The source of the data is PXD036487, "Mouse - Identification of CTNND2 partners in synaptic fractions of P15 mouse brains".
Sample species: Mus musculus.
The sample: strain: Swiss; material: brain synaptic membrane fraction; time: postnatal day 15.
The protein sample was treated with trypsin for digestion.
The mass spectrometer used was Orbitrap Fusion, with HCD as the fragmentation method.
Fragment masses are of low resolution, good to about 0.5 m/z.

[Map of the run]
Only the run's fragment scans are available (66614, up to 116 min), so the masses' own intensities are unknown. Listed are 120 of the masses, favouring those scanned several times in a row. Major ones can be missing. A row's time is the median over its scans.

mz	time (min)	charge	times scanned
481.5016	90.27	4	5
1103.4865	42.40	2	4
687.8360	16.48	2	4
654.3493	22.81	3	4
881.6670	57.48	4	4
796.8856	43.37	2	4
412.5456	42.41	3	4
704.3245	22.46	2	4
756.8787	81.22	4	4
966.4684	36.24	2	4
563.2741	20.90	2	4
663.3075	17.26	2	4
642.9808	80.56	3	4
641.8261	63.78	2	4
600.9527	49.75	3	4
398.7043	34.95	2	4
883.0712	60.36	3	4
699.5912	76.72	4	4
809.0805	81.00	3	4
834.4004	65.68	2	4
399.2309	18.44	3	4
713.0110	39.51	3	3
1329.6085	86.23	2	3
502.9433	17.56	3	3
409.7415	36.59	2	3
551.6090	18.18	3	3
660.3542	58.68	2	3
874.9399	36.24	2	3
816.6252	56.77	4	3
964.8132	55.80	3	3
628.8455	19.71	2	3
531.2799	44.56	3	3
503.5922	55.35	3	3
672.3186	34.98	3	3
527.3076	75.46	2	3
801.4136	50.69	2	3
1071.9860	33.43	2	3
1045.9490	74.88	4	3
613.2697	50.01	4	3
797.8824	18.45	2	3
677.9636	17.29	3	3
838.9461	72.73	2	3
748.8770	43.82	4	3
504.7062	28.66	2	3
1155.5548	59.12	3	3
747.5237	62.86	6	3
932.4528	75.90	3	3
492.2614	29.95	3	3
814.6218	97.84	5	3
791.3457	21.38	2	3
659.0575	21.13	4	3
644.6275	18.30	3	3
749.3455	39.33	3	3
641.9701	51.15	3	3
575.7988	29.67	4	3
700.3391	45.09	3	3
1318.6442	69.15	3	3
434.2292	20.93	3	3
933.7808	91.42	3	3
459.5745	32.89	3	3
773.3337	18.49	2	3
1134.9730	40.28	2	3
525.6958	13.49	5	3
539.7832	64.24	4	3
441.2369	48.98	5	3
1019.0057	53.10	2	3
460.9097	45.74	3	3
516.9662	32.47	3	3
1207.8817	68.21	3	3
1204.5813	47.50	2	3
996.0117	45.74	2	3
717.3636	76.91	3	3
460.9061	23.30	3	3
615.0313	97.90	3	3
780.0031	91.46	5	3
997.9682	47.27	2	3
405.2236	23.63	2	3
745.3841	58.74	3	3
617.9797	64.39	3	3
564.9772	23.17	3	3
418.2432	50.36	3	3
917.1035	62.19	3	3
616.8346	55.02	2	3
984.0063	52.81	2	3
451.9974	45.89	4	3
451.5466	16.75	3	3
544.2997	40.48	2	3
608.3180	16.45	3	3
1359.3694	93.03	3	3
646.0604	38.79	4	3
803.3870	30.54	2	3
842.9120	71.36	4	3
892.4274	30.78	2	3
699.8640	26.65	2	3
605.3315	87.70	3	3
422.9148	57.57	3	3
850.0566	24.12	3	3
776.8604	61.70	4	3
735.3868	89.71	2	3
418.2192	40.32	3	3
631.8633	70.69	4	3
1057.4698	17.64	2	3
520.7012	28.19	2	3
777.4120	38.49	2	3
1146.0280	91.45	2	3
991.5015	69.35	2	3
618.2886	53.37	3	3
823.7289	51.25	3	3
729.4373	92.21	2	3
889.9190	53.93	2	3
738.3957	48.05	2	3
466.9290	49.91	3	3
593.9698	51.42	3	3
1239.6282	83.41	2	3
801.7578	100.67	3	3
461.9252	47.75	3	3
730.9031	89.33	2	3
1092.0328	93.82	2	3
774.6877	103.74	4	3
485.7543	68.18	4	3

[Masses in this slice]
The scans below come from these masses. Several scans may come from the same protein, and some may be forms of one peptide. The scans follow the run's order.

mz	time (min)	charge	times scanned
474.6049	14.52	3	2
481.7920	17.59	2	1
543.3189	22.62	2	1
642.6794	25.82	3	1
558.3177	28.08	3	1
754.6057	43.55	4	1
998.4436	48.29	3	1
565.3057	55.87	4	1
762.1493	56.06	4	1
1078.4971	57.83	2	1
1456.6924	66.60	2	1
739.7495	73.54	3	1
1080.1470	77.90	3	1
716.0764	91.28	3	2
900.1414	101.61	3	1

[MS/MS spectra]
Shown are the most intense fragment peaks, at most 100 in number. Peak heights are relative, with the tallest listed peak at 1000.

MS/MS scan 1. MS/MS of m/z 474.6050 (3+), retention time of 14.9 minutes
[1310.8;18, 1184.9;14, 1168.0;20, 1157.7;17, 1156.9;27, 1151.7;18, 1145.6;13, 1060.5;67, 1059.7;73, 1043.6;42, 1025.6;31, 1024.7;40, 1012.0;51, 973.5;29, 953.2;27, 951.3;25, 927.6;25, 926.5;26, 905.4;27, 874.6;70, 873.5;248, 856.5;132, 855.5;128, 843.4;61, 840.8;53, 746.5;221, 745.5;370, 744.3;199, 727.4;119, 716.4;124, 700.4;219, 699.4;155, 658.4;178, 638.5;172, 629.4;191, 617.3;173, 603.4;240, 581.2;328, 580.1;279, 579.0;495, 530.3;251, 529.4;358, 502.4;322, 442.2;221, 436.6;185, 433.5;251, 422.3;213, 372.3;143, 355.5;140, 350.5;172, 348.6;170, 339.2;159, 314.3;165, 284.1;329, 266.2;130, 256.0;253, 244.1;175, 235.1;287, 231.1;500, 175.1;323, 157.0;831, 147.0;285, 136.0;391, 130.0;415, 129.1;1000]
Peptide call: KHPWQSELLRK - almost certain
From: BTB/POZ domain-containing protein KCTD16 (Kctd16, Q5DTY9)
What each peak is: 129.1 -> y1-H2O+, 147.0 -> y1+, 266.2 -> b2+, 339.2 -> b5++, 529.4 -> y4+, 579.0 -> y9++, 629.4 -> b10-H2O++, 638.5 -> b10++ or y10-H2O++, 658.4 -> y5+, 745.5 -> y6+, 746.5 -> y6+ 13C, 856.5 -> y7-NH3+, 873.5 -> y7+, 874.6 -> y7+ 13C, 1059.7 -> y8+, 1156.9 -> y9+, 1157.7 -> y9+ 13C

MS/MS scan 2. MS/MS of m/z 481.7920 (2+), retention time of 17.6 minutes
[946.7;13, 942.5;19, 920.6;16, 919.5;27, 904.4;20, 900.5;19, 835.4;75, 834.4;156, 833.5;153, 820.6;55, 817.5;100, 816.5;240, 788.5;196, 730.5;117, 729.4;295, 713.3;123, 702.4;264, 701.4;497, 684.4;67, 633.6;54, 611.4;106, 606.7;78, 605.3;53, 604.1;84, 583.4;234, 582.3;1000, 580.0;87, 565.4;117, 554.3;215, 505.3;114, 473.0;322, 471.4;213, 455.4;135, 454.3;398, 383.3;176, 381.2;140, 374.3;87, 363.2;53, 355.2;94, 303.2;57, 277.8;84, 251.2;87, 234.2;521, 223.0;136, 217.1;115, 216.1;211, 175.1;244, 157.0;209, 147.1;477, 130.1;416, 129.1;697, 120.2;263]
Peptide call: RIIAQFSK - almost certain
From: NHS-like protein 2 (Nhsl2, B1AXH1)
What each peak is: 129.1 -> a1+, 147.1 -> y1+, 216.1 -> y2-H2O+, 234.2 -> y2+, 355.2 -> a3+, 363.2 -> y3-H2O+, 381.2 -> y3+, 383.3 -> b3+, 454.3 -> b4+, 455.4 -> b4+ 13C, 473.0 -> prec-H2O++, 554.3 -> a5+, 565.4 -> b5-NH3+, 582.3 -> b5+, 583.4 -> b5+ 13C, 729.4 -> b6+, 730.5 -> b6+ 13C, 788.5 -> y7-H2O+ or a7+, 816.5 -> b7+, 817.5 -> b7+ 13C

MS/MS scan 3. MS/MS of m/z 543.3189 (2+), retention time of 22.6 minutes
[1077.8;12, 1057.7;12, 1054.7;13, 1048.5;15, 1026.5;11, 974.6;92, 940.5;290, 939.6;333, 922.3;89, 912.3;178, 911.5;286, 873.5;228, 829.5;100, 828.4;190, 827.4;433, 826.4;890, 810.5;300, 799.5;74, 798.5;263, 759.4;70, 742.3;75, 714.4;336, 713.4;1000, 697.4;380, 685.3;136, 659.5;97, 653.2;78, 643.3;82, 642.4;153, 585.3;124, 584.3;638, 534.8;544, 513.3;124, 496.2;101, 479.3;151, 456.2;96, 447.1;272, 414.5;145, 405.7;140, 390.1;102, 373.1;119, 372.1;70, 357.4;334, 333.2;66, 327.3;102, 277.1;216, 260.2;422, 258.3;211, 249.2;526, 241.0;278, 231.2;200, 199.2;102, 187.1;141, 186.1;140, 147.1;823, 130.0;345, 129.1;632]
Peptide call: TRPSAAELLK - almost certain
From: NHS-like protein 2 (Nhsl2, B1AXH1)
What each peak is: 129.1 -> y1-H2O+, 147.1 -> y1+, 241.0 -> b2-NH3+, 258.3 -> b2+, 260.2 -> y2+, 327.3 -> a3+, 357.4 -> b7++ or y7-H2O++, 373.1 -> y3+, 496.2 -> b5-NH3+, 513.3 -> b5+, 534.8 -> prec-H2O++, 584.3 -> b6+, 585.3 -> b6+ 13C, 685.3 -> a7+, 713.4 -> b7+, 714.4 -> b7+ 13C, 798.5 -> a8+, 810.5 -> y8-H2O+, 826.4 -> b8+, 827.4 -> b8+ 13C, 939.6 -> b9+

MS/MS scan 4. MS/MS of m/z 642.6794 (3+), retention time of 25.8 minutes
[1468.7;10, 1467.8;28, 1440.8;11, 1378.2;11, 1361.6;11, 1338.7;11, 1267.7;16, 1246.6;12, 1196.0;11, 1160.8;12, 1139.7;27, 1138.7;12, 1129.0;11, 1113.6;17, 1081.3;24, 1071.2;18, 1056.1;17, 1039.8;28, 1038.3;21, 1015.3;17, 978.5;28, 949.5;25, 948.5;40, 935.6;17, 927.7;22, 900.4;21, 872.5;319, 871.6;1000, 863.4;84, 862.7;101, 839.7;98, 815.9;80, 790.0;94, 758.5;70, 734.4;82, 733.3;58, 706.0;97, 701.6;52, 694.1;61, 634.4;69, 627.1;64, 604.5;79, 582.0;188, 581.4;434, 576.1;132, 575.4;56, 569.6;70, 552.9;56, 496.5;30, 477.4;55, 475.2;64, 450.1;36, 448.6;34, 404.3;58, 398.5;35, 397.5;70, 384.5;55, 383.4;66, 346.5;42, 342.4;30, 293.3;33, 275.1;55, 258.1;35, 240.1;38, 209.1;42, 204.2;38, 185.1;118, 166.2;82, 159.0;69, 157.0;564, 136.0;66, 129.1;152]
Peptide call: ALPERIGLQSQEEAEKK - highly likely
From: NHS-like protein 2 (Nhsl2, B1AXH1)
What each peak is: 129.1 -> y1-H2O+, 157.0 -> a2+, 185.1 -> b2+, 258.1 -> y2-NH3+, 275.1 -> y2+, 404.3 -> y3+, 475.2 -> y4+, 581.4 -> y15+++, 733.3 -> y6+, 758.5 -> y13++, 862.7 -> y15-H2O++, 871.6 -> y15++, 948.5 -> y8+, 949.5 -> y8+ 13C, 978.5 -> b9+, 1246.6 -> y11+

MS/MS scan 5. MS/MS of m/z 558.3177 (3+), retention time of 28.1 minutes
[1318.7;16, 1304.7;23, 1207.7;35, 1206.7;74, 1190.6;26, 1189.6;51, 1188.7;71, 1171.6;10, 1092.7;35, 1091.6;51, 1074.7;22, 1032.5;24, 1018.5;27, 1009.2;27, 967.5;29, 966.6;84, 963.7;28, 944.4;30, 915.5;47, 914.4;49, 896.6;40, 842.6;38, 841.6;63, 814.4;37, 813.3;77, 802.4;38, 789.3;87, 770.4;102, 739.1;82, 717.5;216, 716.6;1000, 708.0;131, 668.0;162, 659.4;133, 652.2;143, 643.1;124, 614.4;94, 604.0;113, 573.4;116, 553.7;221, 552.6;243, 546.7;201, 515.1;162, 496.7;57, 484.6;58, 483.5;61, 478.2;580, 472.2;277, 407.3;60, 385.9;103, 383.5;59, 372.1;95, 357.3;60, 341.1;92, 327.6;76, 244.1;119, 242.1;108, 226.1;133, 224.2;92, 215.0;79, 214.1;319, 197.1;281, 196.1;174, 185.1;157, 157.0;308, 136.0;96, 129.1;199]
Peptide call: QLPQDSYTVLRKPK - almost certain
From: NHS-like protein 2 (Nhsl2, B1AXH1)
What each peak is: 129.1 -> y1-H2O+, 136.0 -> imm Y, 214.1 -> a2+, 224.2 -> b2-H2O+, 226.1 -> y2-H2O+, 242.1 -> b2+, 244.1 -> y2+, 372.1 -> y3+, 478.2 -> y12+++, 546.7 -> y9++, 552.6 -> prec-H2O+++, 573.4 -> b10++, 604.0 -> y10++, 652.2 -> b6-NH3+, 668.0 -> y11++, 716.6 -> y12++, 841.6 -> y7+, 842.6 -> y7+ 13C, 1032.5 -> b9+, 1091.6 -> y9+, 1092.7 -> y9+ 13C, 1188.7 -> y10-H2O+, 1189.6 -> y10-H2O+ 13C, 1206.7 -> y10+, 1207.7 -> y10+ 13C

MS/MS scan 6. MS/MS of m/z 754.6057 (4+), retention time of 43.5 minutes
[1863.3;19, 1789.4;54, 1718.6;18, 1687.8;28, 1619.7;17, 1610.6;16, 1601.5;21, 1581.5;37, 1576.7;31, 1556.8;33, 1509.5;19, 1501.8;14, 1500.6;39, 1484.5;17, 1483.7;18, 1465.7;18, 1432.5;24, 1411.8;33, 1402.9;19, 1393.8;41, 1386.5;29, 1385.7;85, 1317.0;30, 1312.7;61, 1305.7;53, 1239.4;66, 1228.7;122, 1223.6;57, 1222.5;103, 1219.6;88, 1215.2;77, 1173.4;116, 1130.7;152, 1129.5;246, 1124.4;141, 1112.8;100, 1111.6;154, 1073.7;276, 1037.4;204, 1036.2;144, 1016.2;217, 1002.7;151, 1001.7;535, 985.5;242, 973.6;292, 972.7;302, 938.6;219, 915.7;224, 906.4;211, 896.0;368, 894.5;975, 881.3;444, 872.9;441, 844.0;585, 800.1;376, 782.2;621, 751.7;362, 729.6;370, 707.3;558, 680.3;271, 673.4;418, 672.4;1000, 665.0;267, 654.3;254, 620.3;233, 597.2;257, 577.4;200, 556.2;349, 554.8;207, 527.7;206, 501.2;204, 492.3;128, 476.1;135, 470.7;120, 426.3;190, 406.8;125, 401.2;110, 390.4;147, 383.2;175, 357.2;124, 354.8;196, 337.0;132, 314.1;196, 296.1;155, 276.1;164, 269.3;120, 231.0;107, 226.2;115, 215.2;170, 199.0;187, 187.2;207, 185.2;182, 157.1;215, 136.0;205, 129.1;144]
Peptide call: ERSLSVPTDSGVTSVDYDEEQKTSETR - almost certain
From: NHS-like protein 2 (Nhsl2, B1AXH1)
What each peak is: 136.0 -> imm Y, 157.1 -> y1-H2O+, 187.2 -> b3++, 269.3 -> b2-NH3+, 276.1 -> y2+, 337.0 -> b6++, 492.3 -> y4+, 654.3 -> b6-H2O+, 672.4 -> b6+, 673.4 -> b6+ 13C, 782.2 -> y21+++, 800.1 -> y13++, 844.0 -> y14++, 894.5 -> y15++, 972.7 -> y17++, 985.5 -> b9+, 1016.2 -> y18++, 1073.7 -> y19++, 1111.6 -> b11-H2O+, 1112.8 -> b11-H2O+ 13C, 1124.4 -> y20++, 1129.5 -> b11+, 1222.5 -> y10+, 1223.6 -> y10+ 13C, 1228.7 -> b12+, 1312.7 -> b13-NH3+, 1385.7 -> y11+, 1386.5 -> y11+ 13C, 1500.6 -> y12+, 1501.8 -> y12+ 13C

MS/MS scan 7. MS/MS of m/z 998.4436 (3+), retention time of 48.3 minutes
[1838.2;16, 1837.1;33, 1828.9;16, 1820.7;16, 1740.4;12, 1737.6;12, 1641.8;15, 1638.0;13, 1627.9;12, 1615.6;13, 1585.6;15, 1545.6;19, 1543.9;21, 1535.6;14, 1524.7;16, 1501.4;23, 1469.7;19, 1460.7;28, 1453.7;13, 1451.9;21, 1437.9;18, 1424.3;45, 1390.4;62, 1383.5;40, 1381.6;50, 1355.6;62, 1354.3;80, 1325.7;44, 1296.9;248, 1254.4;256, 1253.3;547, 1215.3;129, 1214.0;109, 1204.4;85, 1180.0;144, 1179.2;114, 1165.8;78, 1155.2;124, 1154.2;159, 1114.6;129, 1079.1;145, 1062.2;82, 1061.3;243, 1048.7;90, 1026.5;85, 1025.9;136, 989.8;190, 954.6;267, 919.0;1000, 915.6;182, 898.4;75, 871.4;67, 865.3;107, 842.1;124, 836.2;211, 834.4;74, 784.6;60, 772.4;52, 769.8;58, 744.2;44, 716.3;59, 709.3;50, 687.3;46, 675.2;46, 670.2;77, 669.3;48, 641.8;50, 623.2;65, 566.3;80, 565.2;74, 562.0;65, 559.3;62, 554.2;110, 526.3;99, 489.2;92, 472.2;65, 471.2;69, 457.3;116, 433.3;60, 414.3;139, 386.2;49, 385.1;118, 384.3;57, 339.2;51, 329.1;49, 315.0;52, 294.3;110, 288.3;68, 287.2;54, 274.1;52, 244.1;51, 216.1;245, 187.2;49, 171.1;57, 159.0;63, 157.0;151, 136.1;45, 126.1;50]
Peptide call: NTADSPTGEAAAAPGPSSSACLDAGRNDDFK - almost certain
From: NHS-like protein 2 (Nhsl2, B1AXH1)
What each peak is: 216.1 -> b2+, 287.2 -> b3+, 294.3 -> y2+, 385.1 -> b4-NH3+, 471.2 -> b5-H2O+, 489.2 -> b5+, 669.3 -> b7-H2O+, 670.2 -> b7-NH3+, 687.3 -> b7+, 744.2 -> b8+, 769.8 -> y24+++, 842.1 -> y16++, 919.0 -> y18++, 954.6 -> y19++, 989.8 -> y20++, 1025.9 -> y21++, 1061.3 -> y22++, 1154.2 -> y24++, 1204.4 -> y25++, 1253.3 -> y26++ or y11+, 1296.9 -> y27++, 1354.3 -> y28++, 1424.3 -> b30++, 1585.6 -> y15+

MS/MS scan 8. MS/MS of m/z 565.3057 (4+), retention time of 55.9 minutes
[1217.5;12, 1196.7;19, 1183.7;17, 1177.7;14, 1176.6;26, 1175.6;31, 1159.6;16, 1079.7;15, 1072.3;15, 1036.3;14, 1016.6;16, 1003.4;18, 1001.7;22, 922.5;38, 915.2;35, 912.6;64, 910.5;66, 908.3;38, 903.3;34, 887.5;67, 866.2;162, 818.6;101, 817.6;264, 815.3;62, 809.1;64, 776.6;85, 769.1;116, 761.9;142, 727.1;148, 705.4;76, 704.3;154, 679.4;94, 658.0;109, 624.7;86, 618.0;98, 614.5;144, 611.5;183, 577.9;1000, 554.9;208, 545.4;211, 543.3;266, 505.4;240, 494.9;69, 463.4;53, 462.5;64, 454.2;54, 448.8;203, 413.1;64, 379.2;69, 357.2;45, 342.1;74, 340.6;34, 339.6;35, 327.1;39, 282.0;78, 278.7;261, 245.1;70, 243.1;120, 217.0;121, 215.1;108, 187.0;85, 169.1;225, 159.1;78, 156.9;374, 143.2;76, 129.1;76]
Peptide call: DEPALPPEGELVLPKDQRPR via the M+2 peak - almost certain
From: NHS-like protein 2 (Nhsl2, B1AXH1)
What each peak is: 156.9 -> y1-H2O+, 215.1 -> y3++, 217.0 -> a2+, 245.1 -> b2+, 278.7 -> y4++, 342.1 -> b3+, 413.1 -> b4+, 448.8 -> y7++, 505.4 -> y8++, 545.4 -> y14+++, 554.9 -> y9++, 577.9 -> y15+++, 611.5 -> y10++, 624.7 -> b12++, 704.3 -> y12++, 769.1 -> y13++, 817.6 -> y14++, 866.2 -> y15++, 915.2 -> b17++, 922.5 -> y16++

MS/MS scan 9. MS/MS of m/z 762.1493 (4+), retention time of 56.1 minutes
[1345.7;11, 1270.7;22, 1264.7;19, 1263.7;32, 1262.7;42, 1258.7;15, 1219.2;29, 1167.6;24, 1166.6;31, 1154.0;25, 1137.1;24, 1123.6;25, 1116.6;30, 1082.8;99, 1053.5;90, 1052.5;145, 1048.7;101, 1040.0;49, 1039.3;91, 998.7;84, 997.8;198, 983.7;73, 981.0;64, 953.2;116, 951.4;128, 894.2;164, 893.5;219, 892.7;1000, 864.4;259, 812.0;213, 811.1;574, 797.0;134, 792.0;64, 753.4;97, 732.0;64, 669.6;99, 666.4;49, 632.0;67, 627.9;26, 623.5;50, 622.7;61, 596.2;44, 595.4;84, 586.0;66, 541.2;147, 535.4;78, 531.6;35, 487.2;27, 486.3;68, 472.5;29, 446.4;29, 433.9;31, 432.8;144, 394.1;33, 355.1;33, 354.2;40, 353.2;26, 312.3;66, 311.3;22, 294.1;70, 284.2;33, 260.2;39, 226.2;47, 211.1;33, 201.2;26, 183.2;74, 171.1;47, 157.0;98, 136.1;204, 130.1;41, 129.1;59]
Peptide call: RPPSLVHRPPSLPGEYPLTSPTMAMASR - highly likely
From: NHS-like protein 2 (Nhsl2, B1AXH1)
What each peak is: 129.1 -> a1+, 136.1 -> imm Y, 157.0 -> y1-H2O+, 226.2 -> a2+, 432.8 -> y8++, 472.5 -> b8++, 535.4 -> y5+, 541.2 -> b15+++, 595.4 -> b16+++, 632.0 -> y12++, 666.4 -> y6+, 669.6 -> b12++, 811.1 -> b15++, 864.4 -> y8+, 892.7 -> b16++, 951.4 -> y9+, 997.8 -> b18++, 1039.3 -> b19-H2O++, 1052.5 -> y10+, 1053.5 -> y10+ 13C, 1082.8 -> b20-H2O++, 1262.7 -> y12+, 1263.7 -> y12+ 13C

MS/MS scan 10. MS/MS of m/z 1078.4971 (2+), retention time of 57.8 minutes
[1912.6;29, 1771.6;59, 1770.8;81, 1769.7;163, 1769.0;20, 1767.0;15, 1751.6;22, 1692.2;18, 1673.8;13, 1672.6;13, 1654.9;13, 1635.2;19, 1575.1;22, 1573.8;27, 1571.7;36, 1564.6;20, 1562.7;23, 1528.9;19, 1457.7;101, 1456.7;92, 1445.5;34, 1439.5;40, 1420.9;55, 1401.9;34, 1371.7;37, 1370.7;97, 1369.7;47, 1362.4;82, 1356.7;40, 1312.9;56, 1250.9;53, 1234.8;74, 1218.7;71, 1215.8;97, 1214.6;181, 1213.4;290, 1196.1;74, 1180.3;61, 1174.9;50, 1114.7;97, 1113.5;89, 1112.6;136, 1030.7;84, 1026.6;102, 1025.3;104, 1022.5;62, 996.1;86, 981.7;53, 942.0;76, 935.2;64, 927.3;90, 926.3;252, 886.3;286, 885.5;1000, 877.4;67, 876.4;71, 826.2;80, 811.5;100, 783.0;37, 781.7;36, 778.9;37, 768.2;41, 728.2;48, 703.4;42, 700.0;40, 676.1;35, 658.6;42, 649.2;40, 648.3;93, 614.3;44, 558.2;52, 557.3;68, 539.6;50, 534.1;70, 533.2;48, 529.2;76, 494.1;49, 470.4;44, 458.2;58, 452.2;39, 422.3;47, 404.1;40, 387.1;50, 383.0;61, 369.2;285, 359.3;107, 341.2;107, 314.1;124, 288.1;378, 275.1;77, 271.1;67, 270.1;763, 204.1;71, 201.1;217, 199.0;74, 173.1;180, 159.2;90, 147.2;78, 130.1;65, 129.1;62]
Peptide call: SLSVPTDSGVTSVDYDEEQK - almost certain
From: NHS-like protein 2 (Nhsl2, B1AXH1)
What each peak is: 129.1 -> y1-H2O+, 130.1 -> y1-NH3+, 147.2 -> y1+, 173.1 -> a2+, 201.1 -> b2+, 270.1 -> b3-H2O+, 275.1 -> y2+, 288.1 -> b3+, 359.3 -> a4+, 369.2 -> b4-H2O+, 404.1 -> y3+, 533.2 -> y4+, 557.3 -> a6+, 648.3 -> y5+, 649.2 -> y5+ 13C, 811.5 -> y6+, 826.2 -> b9-H2O+, 885.5 -> y16++, 926.3 -> y7+, 927.3 -> y7+ 13C, 1025.3 -> y8+, 1112.6 -> y9+, 1213.4 -> y10+, 1214.6 -> y10+ 13C, 1369.7 -> y12+, 1439.5 -> y13-NH3+, 1456.7 -> y13+, 1457.7 -> y13+ 13C, 1571.7 -> y14+, 1672.6 -> y15+, 1673.8 -> y15+ 13C, 1751.6 -> y16-H2O+, 1769.7 -> y16+, 1770.8 -> y16+ 13C

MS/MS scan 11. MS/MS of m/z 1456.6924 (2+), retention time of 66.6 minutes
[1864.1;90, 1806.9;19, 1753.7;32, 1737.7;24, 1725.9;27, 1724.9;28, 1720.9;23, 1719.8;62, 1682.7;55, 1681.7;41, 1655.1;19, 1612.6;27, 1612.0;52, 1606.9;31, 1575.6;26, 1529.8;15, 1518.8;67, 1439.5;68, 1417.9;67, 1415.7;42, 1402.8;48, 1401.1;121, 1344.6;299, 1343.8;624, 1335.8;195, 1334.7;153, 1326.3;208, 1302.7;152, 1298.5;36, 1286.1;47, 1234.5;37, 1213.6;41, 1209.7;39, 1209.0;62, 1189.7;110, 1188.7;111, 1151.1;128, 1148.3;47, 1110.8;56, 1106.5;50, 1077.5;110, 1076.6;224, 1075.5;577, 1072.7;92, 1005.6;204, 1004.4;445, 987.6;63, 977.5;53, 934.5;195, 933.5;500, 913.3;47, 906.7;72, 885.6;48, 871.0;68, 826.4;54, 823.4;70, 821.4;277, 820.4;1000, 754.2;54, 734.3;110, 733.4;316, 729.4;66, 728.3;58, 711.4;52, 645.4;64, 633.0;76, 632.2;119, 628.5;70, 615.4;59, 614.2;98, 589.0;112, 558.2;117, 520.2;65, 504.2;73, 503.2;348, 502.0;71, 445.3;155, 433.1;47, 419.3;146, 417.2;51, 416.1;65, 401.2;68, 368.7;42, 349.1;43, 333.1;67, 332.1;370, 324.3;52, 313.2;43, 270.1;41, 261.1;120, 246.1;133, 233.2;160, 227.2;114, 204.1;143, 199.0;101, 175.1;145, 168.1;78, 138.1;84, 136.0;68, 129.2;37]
Peptide call: ILPYASTSSEGSNSTDNIAALSTEQEAR - almost certain
From: NHS-like protein 2 (Nhsl2, B1AXH1)
What each peak is: 136.0 -> imm Y, 175.1 -> y1+, 199.0 -> a2+, 227.2 -> b2+, 246.1 -> y2+, 324.3 -> b3+, 503.2 -> y4+, 504.2 -> y4+ 13C, 558.2 -> b5+, 614.2 -> y5-H2O+, 632.2 -> y5+, 645.4 -> b6+, 728.3 -> b7-H2O+, 733.4 -> y6+, 734.3 -> y6+ 13C, 820.4 -> y7+, 821.4 -> y7+ 13C, 933.5 -> y8+, 934.5 -> y8+ 13C, 1004.4 -> y9+, 1005.6 -> y9+ 13C, 1075.5 -> y10+, 1076.6 -> y10+ 13C, 1106.5 -> b11+, 1188.7 -> y11+, 1213.6 -> y24++, 1302.7 -> y12+, 1334.7 -> y26-H2O++, 1343.8 -> y26++, 1518.8 -> y14+, 1719.8 -> y16+, 1720.9 -> y16+ 13C, 1806.9 -> y17+

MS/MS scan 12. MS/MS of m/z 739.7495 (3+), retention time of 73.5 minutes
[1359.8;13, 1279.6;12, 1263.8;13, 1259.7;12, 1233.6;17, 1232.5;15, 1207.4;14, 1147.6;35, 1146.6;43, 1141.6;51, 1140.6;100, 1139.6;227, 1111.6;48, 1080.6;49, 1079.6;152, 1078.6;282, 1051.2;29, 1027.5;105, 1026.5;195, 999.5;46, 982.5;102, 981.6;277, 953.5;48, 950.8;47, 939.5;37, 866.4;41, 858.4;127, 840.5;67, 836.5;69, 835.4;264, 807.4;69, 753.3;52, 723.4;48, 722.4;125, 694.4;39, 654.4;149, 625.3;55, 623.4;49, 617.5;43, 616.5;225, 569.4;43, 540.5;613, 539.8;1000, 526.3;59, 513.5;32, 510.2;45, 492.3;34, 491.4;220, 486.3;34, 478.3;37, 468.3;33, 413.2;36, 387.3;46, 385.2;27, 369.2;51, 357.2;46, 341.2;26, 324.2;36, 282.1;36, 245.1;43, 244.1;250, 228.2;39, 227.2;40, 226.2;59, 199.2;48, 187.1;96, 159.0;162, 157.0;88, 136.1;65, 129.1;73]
Peptide call: SVSLVKDEPALPPEGELVLPK - almost certain
From: NHS-like protein 2 (Nhsl2, B1AXH1)
What each peak is: 129.1 -> y1-H2O+, 159.0 -> a2+, 187.1 -> b2+, 226.2 -> y2-H2O+, 244.1 -> y2+, 357.2 -> y3+, 369.2 -> b4-H2O+, 387.3 -> b4+, 468.3 -> b5-H2O+, 478.3 -> b9++, 486.3 -> b5+, 491.4 -> y9++, 539.8 -> y10++, 569.4 -> y5+, 840.5 -> b8-H2O+, 858.4 -> b8+, 981.6 -> y9+, 982.5 -> y9+ 13C, 1026.5 -> b10+, 1027.5 -> b10+ 13C, 1078.6 -> y10+, 1079.6 -> y10+ 13C, 1139.6 -> b11+, 1140.6 -> b11+ 13C, 1359.8 -> y13+

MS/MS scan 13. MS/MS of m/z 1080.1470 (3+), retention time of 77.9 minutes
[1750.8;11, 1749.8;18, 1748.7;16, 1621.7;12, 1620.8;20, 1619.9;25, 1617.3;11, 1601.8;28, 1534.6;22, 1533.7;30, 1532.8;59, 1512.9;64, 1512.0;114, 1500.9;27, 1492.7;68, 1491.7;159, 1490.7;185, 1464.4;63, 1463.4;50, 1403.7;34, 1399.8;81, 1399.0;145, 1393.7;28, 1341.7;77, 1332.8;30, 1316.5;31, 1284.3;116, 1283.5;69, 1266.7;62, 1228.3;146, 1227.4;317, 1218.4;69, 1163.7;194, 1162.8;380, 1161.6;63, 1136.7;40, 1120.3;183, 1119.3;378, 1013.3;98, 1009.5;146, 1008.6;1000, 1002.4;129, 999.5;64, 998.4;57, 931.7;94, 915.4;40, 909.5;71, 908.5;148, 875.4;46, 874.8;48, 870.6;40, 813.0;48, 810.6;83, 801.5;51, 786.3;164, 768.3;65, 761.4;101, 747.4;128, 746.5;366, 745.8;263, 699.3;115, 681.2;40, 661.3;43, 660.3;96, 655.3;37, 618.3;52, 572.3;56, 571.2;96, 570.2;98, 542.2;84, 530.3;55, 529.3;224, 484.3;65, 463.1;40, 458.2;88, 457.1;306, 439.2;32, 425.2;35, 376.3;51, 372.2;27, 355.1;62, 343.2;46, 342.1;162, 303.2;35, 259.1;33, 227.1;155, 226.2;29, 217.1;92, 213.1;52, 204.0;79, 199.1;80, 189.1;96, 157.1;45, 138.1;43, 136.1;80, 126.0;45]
Peptide call: SEPEDDIESPDYIEEPGAEEVFTMPERK - almost certain
From: NHS-like protein 2 (Nhsl2, B1AXH1)
What each peak is: 136.1 -> imm Y, 189.1 -> a2+, 199.1 -> b2-H2O+, 217.1 -> b2+, 303.2 -> y2+, 425.2 -> b4-H2O+, 529.3 -> y4+, 530.3 -> y4+ 13C, 660.3 -> y5+, 661.3 -> y5+ 13C, 745.8 -> y13++ or b13++, 746.5 -> y19+++, 761.4 -> y6+, 768.3 -> b7-H2O+, 786.3 -> b7+, 810.6 -> y14++ or b14++, 908.5 -> y7+, 909.5 -> y7+ 13C, 915.4 -> b8+, 931.7 -> y16++, 1002.4 -> b9+, 1008.6 -> y26+++, 1013.3 -> y17++, 1119.3 -> y19++, 1136.7 -> y9+, 1162.8 -> y20++, 1227.4 -> y21++, 1283.5 -> y22++, 1393.7 -> y12+, 1399.0 -> y24++, 1463.4 -> y25++, 1490.7 -> y13+, 1491.7 -> y13+ 13C, 1512.0 -> y26++, 1601.8 -> y14-H2O+, 1619.9 -> y14+, 1620.8 -> y14+ 13C, 1748.7 -> b15+, 1749.8 -> b15+ 13C

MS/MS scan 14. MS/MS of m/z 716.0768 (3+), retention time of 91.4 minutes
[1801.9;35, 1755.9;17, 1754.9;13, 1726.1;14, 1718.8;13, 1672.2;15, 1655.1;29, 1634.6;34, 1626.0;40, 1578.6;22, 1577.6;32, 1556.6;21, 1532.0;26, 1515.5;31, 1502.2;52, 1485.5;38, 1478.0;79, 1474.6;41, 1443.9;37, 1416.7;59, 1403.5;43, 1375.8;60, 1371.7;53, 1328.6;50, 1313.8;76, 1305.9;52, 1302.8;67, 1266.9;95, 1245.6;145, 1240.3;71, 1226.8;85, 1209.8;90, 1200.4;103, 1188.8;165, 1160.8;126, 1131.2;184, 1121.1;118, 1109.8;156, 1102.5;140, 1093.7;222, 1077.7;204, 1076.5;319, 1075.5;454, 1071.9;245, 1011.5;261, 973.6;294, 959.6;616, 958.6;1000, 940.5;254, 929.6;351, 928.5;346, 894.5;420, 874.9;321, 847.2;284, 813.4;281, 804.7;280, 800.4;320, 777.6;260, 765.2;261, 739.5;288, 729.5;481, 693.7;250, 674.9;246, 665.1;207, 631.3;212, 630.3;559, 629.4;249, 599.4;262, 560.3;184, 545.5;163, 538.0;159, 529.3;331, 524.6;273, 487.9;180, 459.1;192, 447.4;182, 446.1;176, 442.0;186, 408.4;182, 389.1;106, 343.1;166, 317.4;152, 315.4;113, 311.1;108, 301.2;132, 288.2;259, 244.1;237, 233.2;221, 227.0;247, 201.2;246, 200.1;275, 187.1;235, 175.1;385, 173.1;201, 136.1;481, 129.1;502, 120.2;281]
Peptide call: MRVLVGGGTGFIGTAVTQLLR - almost certain
From: Epimerase family protein SDR39U1 (Sdr39u1, Q5M8N4)
What each peak is: 175.1 -> y1+, 288.2 -> y2+, 529.3 -> y4+, 599.4 -> b5+, 629.4 -> y12-H2O++, 630.3 -> y5+, 631.3 -> y5+ 13C, 729.5 -> y6+, 800.4 -> y7+, 928.5 -> b10+, 940.5 -> y9-H2O+, 958.6 -> y9+, 959.6 -> y9+ 13C, 1075.5 -> b11+, 1076.5 -> b11+ 13C, 1245.6 -> b13+, 1328.6 -> b14-H2O+, 1416.7 -> y14-NH3+

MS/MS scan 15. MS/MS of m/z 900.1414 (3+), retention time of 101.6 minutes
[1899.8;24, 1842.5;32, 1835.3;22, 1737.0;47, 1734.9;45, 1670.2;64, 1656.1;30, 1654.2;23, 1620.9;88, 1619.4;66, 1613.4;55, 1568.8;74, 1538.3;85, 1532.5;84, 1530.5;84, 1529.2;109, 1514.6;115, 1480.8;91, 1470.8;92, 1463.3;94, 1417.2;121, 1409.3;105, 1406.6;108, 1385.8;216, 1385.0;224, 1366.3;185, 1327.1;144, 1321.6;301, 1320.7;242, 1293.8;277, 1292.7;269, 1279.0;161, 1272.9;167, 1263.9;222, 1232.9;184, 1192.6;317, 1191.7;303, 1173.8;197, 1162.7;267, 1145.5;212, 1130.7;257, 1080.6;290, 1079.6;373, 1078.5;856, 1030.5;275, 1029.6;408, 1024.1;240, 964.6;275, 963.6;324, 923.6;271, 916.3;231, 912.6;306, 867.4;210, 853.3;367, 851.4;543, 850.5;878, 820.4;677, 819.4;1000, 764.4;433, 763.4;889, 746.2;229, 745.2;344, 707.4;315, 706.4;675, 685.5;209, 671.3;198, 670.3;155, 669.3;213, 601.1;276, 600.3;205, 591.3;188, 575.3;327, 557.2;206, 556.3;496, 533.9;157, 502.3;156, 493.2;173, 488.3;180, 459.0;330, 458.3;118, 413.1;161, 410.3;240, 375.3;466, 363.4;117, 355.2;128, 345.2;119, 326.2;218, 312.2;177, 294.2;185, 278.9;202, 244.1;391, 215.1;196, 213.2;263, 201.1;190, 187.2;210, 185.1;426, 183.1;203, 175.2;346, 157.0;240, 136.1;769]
Peptide call: SRLSFDLPLTSSTTLDLSGMSISIR via the M+1 peak - almost certain
From: NHS-like protein 2 (Nhsl2, B1AXH1)
What each peak is: 175.2 -> y1+, 244.1 -> b2+, 375.3 -> y3+, 410.3 -> b7++, 459.0 -> b8++, 488.3 -> y4+, 575.3 -> y5+, 591.3 -> b5+, 706.4 -> y6+ or b6+, 763.4 -> y7+, 764.4 -> y7+ 13C, 819.4 -> b7+, 820.4 -> b7+ 13C, 850.5 -> y8+, 851.4 -> y8+ 13C, 963.6 -> y9+, 1029.6 -> b9+, 1030.5 -> b9+ 13C, 1078.5 -> y10+, 1079.6 -> y10+ 13C, 1130.7 -> b10+, 1191.7 -> y11+, 1292.7 -> y12+, 1480.8 -> y14+, 1734.9 -> b16+

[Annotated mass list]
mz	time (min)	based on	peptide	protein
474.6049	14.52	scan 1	KHPWQSELLRK	Kctd16
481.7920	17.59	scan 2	RIIAQFSK	Nhsl2
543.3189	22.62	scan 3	TRPSAAELLK	Nhsl2
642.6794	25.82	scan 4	ALPERIGLQSQEEAEKK	Nhsl2
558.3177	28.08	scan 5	QLPQDSYTVLRKPK	Nhsl2
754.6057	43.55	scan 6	ERSLSVPTDSGVTSVDYDEEQKTSETR	Nhsl2
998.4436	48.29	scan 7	NTADSPTGEAAAAPGPSSSACLDAGRNDDFK	Nhsl2
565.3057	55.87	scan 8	DEPALPPEGELVLPKDQRPR via the M+2 peak	Nhsl2
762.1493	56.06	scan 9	RPPSLVHRPPSLPGEYPLTSPTMAMASR	Nhsl2
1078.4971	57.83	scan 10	SLSVPTDSGVTSVDYDEEQK	Nhsl2
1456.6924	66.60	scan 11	ILPYASTSSEGSNSTDNIAALSTEQEAR	Nhsl2
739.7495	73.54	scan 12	SVSLVKDEPALPPEGELVLPK	Nhsl2
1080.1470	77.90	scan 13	SEPEDDIESPDYIEEPGAEEVFTMPERK	Nhsl2
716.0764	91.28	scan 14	MRVLVGGGTGFIGTAVTQLLR	Sdr39u1
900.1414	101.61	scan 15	SRLSFDLPLTSSTTLDLSGMSISIR via the M+1 peak	Nhsl2

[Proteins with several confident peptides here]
- Scans 2, 3, 4, 5, 6, 7, 8, 9, 10, 11, 12, 13 and 15: 13 peptides of NHS-like protein 2 (Nhsl2, B1AXH1). These scans cover residues 495-549, 573-598, 766-790, 838-865, 879-906, 914-927, 974-990, 1141-1171, 1185-1194 and 1202-1209 of its 1219 residues.